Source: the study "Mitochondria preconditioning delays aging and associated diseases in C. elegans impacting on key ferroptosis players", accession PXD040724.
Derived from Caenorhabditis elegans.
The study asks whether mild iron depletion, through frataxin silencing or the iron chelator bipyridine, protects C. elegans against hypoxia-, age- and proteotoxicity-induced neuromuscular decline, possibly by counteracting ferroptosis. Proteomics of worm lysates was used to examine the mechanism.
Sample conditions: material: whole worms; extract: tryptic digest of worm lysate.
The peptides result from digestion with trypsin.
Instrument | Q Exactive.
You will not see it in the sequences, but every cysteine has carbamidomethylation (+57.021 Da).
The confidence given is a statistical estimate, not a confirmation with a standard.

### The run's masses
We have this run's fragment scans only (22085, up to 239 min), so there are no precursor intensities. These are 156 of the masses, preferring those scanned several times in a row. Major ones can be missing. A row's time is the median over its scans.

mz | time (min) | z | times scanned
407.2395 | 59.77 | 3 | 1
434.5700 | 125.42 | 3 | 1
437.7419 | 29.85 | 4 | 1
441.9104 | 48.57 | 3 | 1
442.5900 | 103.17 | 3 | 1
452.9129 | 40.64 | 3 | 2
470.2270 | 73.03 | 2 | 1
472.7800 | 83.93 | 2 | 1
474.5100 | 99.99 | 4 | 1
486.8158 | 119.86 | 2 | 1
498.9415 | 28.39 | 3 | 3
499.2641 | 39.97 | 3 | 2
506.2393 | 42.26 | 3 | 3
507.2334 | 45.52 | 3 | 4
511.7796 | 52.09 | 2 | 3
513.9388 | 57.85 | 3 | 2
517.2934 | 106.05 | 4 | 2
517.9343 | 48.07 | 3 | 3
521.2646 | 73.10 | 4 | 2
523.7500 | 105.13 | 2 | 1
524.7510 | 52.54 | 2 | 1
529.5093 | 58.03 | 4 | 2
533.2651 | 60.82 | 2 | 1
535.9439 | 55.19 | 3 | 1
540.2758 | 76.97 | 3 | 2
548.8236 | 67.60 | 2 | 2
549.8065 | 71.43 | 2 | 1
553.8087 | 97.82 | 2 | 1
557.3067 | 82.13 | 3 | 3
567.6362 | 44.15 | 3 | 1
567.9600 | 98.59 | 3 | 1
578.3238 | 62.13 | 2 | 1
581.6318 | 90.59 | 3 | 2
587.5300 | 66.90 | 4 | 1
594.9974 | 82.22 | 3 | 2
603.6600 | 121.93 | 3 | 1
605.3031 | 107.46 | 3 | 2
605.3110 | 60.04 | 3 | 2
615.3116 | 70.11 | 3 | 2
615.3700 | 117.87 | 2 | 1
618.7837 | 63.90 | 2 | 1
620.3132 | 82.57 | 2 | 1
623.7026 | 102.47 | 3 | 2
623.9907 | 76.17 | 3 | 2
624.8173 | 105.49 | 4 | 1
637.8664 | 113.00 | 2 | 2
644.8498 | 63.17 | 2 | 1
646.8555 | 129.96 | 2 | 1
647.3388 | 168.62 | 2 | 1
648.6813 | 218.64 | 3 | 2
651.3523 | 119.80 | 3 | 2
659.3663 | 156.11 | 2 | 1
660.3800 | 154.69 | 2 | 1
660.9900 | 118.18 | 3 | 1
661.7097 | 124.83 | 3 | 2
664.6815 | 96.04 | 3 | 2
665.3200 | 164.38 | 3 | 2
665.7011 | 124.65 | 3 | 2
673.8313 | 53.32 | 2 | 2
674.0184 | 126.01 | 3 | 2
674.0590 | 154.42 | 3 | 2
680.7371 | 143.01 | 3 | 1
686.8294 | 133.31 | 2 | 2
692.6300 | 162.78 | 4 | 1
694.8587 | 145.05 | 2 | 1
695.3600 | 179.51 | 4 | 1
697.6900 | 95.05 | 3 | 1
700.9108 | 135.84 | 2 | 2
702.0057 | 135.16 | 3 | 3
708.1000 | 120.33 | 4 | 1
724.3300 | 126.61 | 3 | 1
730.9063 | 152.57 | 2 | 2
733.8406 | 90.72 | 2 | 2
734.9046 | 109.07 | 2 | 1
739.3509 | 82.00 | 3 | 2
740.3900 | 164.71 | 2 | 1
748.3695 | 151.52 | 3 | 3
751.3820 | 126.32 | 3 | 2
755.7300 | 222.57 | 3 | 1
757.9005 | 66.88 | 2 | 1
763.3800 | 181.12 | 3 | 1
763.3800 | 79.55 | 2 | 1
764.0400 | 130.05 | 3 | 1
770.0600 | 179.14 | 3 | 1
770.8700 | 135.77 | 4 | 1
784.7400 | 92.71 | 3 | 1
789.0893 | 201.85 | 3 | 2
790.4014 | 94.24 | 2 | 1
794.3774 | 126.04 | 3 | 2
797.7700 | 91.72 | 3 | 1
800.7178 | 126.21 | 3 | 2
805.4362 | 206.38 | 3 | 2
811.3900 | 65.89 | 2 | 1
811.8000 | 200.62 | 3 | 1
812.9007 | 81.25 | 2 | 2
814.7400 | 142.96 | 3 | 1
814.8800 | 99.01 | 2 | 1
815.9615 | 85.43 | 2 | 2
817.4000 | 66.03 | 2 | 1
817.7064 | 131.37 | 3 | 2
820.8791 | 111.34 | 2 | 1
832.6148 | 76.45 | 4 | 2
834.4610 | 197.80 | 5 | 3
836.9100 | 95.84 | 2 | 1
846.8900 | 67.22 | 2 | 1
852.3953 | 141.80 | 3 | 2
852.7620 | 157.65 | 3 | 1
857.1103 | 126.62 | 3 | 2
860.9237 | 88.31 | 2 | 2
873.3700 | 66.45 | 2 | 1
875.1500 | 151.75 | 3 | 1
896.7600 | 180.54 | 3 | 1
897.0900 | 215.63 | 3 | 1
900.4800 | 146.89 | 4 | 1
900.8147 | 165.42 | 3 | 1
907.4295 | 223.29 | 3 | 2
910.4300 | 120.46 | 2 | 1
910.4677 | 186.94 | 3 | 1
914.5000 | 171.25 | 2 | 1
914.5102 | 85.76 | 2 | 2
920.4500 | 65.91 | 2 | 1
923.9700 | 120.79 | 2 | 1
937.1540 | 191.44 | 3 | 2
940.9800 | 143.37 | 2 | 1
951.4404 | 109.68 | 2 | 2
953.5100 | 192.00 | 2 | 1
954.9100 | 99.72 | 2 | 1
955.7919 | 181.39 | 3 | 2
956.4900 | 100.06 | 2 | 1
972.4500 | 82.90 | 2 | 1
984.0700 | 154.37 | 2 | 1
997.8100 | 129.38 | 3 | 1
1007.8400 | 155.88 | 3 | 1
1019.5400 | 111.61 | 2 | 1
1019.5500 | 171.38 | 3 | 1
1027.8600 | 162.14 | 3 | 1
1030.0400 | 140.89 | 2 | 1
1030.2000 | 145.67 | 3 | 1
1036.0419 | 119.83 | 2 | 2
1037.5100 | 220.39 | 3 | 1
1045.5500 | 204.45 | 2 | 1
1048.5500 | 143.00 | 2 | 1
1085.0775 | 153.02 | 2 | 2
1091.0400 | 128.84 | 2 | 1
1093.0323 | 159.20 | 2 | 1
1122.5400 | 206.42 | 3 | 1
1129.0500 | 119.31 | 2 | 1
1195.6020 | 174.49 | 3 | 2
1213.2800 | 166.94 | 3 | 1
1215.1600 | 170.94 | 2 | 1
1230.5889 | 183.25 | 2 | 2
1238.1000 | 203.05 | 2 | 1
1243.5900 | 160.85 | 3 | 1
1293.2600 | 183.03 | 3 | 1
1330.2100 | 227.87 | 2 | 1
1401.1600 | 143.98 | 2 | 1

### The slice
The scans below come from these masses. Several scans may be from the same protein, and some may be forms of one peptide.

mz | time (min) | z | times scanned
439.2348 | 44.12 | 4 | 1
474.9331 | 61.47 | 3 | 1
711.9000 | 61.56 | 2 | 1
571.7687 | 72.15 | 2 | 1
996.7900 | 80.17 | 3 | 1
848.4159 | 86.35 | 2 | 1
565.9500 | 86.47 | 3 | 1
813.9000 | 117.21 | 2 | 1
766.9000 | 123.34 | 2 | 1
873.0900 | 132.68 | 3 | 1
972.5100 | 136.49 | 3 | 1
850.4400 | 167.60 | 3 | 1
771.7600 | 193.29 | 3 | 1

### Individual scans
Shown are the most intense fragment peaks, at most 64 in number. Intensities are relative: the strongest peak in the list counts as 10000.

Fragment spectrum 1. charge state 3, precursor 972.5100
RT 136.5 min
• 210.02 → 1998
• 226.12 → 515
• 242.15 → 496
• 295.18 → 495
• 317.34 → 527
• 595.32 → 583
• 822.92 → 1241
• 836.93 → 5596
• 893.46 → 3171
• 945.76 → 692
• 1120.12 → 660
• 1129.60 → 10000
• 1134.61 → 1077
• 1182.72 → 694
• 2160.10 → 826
Interpretation: GAGDRPIEDVVIANAGHIPVENPFTVAR at M+1 - low, 60%; none of these - low, 40%
Source protein: Peptidyl-prolyl cis-trans isomerase 6 (cyn-6, P52014), if the peptide is right
Fragment annotation: 1129.60 [y10]; 836.93 [b17^2+]; 893.46 [b18^2+ +I]

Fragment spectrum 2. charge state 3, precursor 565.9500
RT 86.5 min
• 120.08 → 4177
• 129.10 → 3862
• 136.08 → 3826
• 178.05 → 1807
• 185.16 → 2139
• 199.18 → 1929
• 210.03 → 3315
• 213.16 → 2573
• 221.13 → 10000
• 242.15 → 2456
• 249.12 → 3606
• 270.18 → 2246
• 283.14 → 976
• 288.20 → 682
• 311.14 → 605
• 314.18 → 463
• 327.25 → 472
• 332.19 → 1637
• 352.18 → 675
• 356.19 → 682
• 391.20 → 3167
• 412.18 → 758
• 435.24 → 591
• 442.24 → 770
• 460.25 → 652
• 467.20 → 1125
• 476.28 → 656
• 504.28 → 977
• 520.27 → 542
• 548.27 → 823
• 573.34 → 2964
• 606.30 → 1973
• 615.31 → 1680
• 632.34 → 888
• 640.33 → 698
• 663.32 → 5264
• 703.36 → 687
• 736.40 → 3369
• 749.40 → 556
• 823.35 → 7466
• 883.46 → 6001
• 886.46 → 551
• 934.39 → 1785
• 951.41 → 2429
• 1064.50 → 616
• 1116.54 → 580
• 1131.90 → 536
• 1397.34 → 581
Interpretation: IYNLQIQCGGNYPR - very high, 99%
Source protein: Ubiquitin-conjugating enzyme E2 variant 1 (uev-1, O45495)
Fragment annotation: 435.24 [y3 +YPR]; 606.30 [y5 +GN]; 663.32 [y6 +G]; 823.35 [y7 +C]; 412.18 [y7^2+]; 951.41 [y8 +Q]; 1064.50 [y9 +I]; 391.20 [b3 +IYN]; 504.28 [b4 +L]; 632.34 [b5 +Q]; 934.39 [y8-NH3]; 615.31 [b5-NH3]; 356.19 [NLQ internal]; 136.08 [Imm-Y]

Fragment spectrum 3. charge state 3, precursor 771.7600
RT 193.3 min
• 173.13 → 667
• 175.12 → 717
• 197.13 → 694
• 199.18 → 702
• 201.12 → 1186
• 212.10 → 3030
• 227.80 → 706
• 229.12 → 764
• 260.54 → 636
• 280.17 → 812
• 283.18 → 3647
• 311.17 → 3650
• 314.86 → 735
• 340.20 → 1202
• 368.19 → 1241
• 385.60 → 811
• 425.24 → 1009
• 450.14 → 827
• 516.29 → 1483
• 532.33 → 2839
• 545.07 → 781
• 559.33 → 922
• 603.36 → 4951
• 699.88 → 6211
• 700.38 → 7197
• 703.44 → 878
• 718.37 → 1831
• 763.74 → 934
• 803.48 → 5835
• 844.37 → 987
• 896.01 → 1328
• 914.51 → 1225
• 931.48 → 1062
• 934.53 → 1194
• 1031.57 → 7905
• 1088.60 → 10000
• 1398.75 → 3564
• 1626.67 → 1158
Interpretation: EVAGFLTPVPGGVGPMTVAMLIR at M+1 - high, 90%
Source protein: C-1-tetrahydrofolate synthase, cytoplasmic (dao-3, Q21285)
Fragment annotation: 175.12 [y1 +R]; 532.33 [y4 +MLI]; 603.36 [y5 +A]; 803.48 [y7 +TV]; 934.53 [y8 +M]; 1031.57 [y9 +P]; 516.29 [y9^2+]; 1088.60 [y10 +G]; 1398.75 [y14]; 699.88 [y14^2+]; 229.12 [b2 +EV]; 718.37 [b7]; 914.51 [b9 +PV]; 896.01 [y18-H2O^2+]; 201.12 [a2]; 197.13 [PV internal]; 212.10 [PGG internal]; 311.17 [VPGG internal]; 368.19 [PGGVG internal]; 700.38 [y14^2+ M+1]

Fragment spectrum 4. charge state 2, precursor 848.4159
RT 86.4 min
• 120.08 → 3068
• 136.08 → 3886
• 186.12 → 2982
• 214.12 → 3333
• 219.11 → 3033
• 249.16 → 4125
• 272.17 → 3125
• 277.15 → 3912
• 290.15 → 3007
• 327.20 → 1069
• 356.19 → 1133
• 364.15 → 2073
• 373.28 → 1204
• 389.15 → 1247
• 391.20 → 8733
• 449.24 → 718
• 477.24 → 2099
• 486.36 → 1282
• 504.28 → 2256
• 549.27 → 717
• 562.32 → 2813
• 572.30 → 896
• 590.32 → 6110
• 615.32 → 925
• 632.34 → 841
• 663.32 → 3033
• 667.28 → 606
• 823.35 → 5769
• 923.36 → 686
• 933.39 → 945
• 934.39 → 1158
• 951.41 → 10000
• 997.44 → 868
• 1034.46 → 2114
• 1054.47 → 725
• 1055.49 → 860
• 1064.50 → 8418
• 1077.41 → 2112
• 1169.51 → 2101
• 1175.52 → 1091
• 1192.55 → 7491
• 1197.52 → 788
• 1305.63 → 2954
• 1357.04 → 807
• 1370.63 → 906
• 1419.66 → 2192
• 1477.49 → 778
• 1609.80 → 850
The same neutral mass as scan 2, at another charge and at about the same time. Shared peaks include that scan's b3, b4, b5, y6, y7, y8 and y9.
Interpretation: IYNLQIQCGGNYPR - very high, 99%
Source protein: Ubiquitin-conjugating enzyme E2 variant 1 (uev-1, O45495)
Fragment annotation: 272.17 [y2 +PR]; 549.27 [y4 +NY]; 663.32 [y6 +GG]; 823.35 [y7 +C]; 951.41 [y8 +Q]; 1064.50 [y9 +I]; 1192.55 [y10 +Q]; 1305.63 [y11 +L]; 1419.66 [y12 +N]; 277.15 [b2 +IY]; 391.20 [b3 +N]; 504.28 [b4 +L]; 632.34 [b5 +Q]; 934.39 [y8-NH3]; 1175.52 [y10-NH3]; 615.32 [b5-NH3]; 249.16 [a2]; 356.19 [NLQ internal]; 136.08 [Imm-Y]

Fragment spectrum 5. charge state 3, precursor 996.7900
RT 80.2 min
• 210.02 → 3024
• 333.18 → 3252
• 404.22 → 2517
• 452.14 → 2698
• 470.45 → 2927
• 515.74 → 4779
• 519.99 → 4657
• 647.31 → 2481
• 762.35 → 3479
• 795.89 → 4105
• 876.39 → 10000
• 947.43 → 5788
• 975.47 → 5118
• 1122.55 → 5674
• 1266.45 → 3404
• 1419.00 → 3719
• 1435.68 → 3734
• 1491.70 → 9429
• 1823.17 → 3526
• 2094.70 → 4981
Interpretation: GHSSHSPSAVTYTGQGPNTFVNDGWASAR - high, 90%
Source protein: Cytochrome c oxidase polypeptide VIIc (cox-7c, O18687)
Fragment annotation: 333.18 [y3 +SAR]; 404.22 [y4 +A]; 647.31 [y6 +GW]; 762.35 [y7 +D]; 876.39 [y8 +N]; 975.47 [y9 +V]; 1122.55 [y10 +F]; 1491.70 [y14]; 947.43 [b10]; 515.74 [b11-H2O^2+]

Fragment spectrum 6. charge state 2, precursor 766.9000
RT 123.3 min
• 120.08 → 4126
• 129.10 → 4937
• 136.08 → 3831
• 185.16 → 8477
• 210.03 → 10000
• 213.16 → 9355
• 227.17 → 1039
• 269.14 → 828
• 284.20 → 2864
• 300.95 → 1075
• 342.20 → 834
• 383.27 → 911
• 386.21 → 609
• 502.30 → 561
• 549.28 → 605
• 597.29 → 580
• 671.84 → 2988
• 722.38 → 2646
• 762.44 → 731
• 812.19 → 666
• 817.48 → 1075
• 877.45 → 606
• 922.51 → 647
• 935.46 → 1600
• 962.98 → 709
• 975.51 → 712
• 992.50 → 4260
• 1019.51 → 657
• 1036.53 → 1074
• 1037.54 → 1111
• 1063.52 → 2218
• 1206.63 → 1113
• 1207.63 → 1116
Interpretation: VIAWAGPAAFYPNR - very high, 99%
Source protein: Large ribosomal subunit protein mL38 (mrpl-38, Q9BL86)
Fragment annotation: 386.21 [y3 +PNR]; 549.28 [y4 +Y]; 935.46 [y8]; 992.50 [y9 +G]; 1063.52 [y10 +A]; 213.16 [b2 +VI]; 284.20 [b3 +A]; 185.16 [a2]; 120.08 [Imm-F]; 136.08 [Imm-Y]

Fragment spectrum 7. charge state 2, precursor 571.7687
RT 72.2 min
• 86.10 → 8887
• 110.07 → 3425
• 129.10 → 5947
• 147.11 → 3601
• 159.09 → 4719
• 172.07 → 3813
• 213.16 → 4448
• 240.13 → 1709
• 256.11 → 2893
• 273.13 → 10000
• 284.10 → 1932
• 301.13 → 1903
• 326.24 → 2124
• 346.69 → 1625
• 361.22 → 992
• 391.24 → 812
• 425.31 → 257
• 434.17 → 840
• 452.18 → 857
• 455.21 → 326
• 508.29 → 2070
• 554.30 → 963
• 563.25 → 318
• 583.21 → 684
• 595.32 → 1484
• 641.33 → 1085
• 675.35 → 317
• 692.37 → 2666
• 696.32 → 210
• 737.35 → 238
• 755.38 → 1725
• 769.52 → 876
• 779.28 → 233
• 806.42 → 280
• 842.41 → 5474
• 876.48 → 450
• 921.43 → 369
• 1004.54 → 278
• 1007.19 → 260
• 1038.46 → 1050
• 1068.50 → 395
Interpretation: NWSNSYMIK - very high, 99%
Source protein: Ubiquitin-conjugating enzyme E2 variant 1 (uev-1, O45495)
Fragment annotation: 147.11 [y1 +K]; 391.24 [y3 +MI]; 554.30 [y4 +Y]; 641.33 [y5 +S]; 755.38 [y6 +N]; 842.41 [y7 +S]; 301.13 [b2 +NW]; 129.10 [y1-H2O]; 737.35 [y6-H2O]; 284.10 [b2-NH3]; 273.13 [a2]; 563.25 [parent-NH3^2+]; 452.18 [SNSY internal]; 86.10 [Imm-L/I]; 159.09 [Imm-W]

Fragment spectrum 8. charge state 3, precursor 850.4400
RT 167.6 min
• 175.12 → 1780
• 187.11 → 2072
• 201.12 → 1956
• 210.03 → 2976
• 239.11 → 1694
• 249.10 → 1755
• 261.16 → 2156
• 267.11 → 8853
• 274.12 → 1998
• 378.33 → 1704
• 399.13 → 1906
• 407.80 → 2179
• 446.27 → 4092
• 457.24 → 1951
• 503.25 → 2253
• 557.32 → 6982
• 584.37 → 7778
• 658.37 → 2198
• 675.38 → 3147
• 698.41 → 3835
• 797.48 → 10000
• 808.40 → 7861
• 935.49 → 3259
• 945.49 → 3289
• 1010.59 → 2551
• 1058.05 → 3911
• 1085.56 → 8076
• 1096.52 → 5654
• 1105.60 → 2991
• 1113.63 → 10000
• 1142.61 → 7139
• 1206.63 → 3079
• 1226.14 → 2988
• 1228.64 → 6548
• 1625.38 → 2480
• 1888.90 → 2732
Interpretation: HEIDADSVIDLIDPLKDVDGLTR - high, 90%
Source protein: C-1-tetrahydrofolate synthase, cytoplasmic (dao-3, Q21285)
Fragment annotation: 175.12 [y1 +R]; 446.27 [y4 +GLT]; 1113.63 [y10]; 557.32 [y10^2+]; 1228.64 [y11 +D]; 1085.56 [y20^2+]; 1206.63 [y22^2+ +EI]; 267.11 [b2 +HE]; 945.49 [b17^2+]; 249.10 [b2-H2O]; 239.11 [a2]

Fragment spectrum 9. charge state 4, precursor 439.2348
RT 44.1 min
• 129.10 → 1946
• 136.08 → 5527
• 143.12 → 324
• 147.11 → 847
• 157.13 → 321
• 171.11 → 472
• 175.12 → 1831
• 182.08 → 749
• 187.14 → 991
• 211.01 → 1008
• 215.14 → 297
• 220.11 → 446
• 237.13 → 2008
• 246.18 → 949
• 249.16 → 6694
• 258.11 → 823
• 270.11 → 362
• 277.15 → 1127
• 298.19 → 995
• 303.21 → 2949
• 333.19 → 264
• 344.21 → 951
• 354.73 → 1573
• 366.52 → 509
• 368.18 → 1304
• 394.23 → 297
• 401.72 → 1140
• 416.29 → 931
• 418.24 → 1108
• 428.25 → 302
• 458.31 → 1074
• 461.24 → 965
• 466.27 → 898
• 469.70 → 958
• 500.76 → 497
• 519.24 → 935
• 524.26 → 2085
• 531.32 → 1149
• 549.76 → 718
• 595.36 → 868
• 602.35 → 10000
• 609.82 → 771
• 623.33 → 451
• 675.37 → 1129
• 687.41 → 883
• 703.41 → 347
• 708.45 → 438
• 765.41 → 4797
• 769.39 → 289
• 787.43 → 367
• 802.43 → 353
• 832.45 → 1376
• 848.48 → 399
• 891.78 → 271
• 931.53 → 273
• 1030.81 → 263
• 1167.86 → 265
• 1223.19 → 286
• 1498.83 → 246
Interpretation: VHMVGVNQSN[Deamidated]GVIDKR - high, 85%; none of these - very low, 15%
Source protein: Ubiquitin-conjugating enzyme E2 variant 1 (uev-1, O45495)
Fragment annotation: 175.12 [y1 +R]; 303.21 [y2 +K]; 418.24 [y3 +D]; 531.32 [y4 +I]; 687.41 [y6 +GV]; 344.21 [y6^2+]; 401.72 [y7^2+ +N[Deamidated]]; 237.13 [b2 +VH]; 368.18 [b3 +M]; 524.26 [b5 +VG]; 623.33 [b6 +V]; 500.76 [y9-NH3^2+]

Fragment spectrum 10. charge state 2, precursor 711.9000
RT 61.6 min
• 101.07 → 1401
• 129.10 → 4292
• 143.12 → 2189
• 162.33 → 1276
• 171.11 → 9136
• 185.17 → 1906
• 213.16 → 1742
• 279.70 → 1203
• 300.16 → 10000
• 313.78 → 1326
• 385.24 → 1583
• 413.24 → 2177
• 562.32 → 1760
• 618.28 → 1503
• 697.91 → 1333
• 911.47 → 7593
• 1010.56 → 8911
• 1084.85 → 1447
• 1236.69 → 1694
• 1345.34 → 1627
Interpretation: VAEIVSGLEYSKK - high, 90%
Source protein: C-1-tetrahydrofolate synthase, cytoplasmic (dao-3, Q21285)
Fragment annotation: 911.47 [y8]; 1010.56 [y9 +V]; 562.32 [y10^2+ +I]; 171.11 [b2 +VA]; 300.16 [b3 +E]; 413.24 [b4 +I]; 129.10 [y1-H2O]; 143.12 [a2]; 385.24 [a4]; 185.17 [IV-CO internal]; 213.16 [IV internal]

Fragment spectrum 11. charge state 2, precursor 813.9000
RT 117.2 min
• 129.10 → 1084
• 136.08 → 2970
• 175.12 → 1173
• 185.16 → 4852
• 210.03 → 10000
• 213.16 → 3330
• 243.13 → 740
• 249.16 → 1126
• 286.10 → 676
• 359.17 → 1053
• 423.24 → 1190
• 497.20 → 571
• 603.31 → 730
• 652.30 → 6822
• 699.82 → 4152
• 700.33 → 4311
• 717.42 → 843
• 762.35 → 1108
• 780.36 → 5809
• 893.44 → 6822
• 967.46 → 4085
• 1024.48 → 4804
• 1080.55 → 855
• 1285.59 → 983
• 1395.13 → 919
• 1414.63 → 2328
Interpretation: VIENFMIQGGDFTR - very high, 99%
Source protein: Peptidyl-prolyl cis-trans isomerase 6 (cyn-6, P52014)
Fragment annotation: 175.12 [y1 +R]; 423.24 [y3 +FT]; 652.30 [y6 +GGD]; 780.36 [y7 +Q]; 893.44 [y8 +I]; 1024.48 [y9 +M]; 1285.59 [y11 +NF]; 1414.63 [y12 +E]; 213.16 [b2 +VI]; 603.31 [b5 +ENF]; 762.35 [y7-H2O]; 185.16 [a2]; 243.13 [IE internal]

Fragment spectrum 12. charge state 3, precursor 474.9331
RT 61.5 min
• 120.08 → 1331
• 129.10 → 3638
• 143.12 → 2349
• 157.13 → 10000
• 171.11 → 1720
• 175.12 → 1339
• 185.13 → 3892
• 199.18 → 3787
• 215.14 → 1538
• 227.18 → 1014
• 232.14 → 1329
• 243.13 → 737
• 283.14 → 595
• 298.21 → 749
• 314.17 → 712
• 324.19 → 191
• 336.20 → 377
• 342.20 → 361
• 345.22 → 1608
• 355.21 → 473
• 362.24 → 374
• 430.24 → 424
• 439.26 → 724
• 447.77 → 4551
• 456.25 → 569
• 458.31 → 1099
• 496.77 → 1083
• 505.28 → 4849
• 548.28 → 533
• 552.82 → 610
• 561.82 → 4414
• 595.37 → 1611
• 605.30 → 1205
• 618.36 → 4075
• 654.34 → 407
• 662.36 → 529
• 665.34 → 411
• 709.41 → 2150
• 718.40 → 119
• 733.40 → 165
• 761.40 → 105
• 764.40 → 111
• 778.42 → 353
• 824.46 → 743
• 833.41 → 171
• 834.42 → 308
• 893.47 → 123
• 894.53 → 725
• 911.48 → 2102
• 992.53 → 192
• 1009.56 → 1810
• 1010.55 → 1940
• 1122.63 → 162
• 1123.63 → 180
The same neutral mass as scan 10, in a different charge state and at about the same time. The peaks in common include scan 10's b2, y8 and y9.
Interpretation: VAEIVSGLEYSKK - very high, 99%
Source protein: C-1-tetrahydrofolate synthase, cytoplasmic (dao-3, Q21285)
Fragment annotation: 362.24 [y3 +SKK]; 654.34 [y5 +EY]; 824.46 [y7 +GL]; 911.48 [y8 +S]; 456.25 [y8^2+]; 1010.55 [y9 +V]; 1123.63 [y10 +I]; 662.36 [y12^2+ +AE]; 171.11 [b2 +VA]; 129.10 [y1-H2O]; 893.47 [y8-H2O]; 992.53 [y9-H2O]; 496.77 [y9-H2O^2+]; 143.12 [a2]
Probably mixed in: AIIIDGKNHLLGR [z=3] - 175.12 [y1]; 185.13 [b2]; 232.14 [y2]; 298.21 [b3]; 345.22 [y3]; 458.31 [y4]; 595.37 [y5]; 709.41 [y6]; 1009.56 [y9]

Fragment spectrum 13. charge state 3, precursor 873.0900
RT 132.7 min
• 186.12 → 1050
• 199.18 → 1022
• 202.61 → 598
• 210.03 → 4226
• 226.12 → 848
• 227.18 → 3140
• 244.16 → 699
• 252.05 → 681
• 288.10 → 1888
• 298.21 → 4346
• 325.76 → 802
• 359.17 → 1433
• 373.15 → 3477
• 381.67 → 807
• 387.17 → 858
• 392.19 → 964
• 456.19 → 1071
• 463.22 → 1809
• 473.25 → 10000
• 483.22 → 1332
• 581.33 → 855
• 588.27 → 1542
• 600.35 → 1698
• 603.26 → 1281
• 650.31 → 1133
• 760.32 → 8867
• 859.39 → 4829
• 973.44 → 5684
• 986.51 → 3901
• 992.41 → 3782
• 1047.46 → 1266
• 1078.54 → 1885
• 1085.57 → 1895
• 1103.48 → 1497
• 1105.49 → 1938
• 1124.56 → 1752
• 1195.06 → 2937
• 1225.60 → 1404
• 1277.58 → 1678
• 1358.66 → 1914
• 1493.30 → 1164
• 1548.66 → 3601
Interpretation: ADWIKPGAFVIDCGINVGDDPNSR at M+1 - high, 90%
Source protein: C-1-tetrahydrofolate synthase, cytoplasmic (dao-3, Q21285)
Fragment annotation: 473.25 [y4]; 588.27 [y5 +D]; 760.32 [y7 +GD]; 859.39 [y8 +V]; 973.44 [y9 +N]; 373.15 [b3 +ADW]; 986.51 [b9]; 1085.57 [b10 +V]; 359.17 [y3-NH3]; 226.12 [PGA internal]

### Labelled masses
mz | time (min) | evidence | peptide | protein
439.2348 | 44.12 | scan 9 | VHMVGVNQSN[Deamidated]GVIDKR | uev-1
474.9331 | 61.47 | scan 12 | VAEIVSGLEYSKK | dao-3
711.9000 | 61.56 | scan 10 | VAEIVSGLEYSKK | dao-3
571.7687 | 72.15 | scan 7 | NWSNSYMIK | uev-1
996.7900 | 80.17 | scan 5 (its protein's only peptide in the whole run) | GHSSHSPSAVTYTGQGPNTFVNDGWASAR | cox-7c (rests on one peptide)
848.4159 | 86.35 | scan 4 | IYNLQIQCGGNYPR | uev-1
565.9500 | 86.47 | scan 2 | IYNLQIQCGGNYPR | uev-1
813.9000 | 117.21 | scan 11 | VIENFMIQGGDFTR | cyn-6
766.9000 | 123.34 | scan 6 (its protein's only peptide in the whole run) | VIAWAGPAAFYPNR | mrpl-38 (rests on one peptide)
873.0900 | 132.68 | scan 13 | ADWIKPGAFVIDCGINVGDDPNSR at M+1 | dao-3
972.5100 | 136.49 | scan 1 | GAGDRPIEDVVIANAGHIPVENPFTVAR at M+1 (uncertain) | cyn-6, if the peptide is right
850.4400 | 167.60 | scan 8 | HEIDADSVIDLIDPLKDVDGLTR | dao-3
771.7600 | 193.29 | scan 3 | EVAGFLTPVPGGVGPMTVAMLIR at M+1 | dao-3

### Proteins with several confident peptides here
- Scans 2, 4, 7 and 9: 3 peptides of Ubiquitin-conjugating enzyme E2 variant 1 (uev-1, O45495). These scans cover residues 57-70, 81-96 and 103-111 of its 139 residues.
- Scans 3, 8, 10, 12 and 13: 4 peptides of C-1-tetrahydrofolate synthase, cytoplasmic (dao-3, Q21285). These scans cover residues 2-14, 106-128, 226-249 and 262-284 of its 303 residues.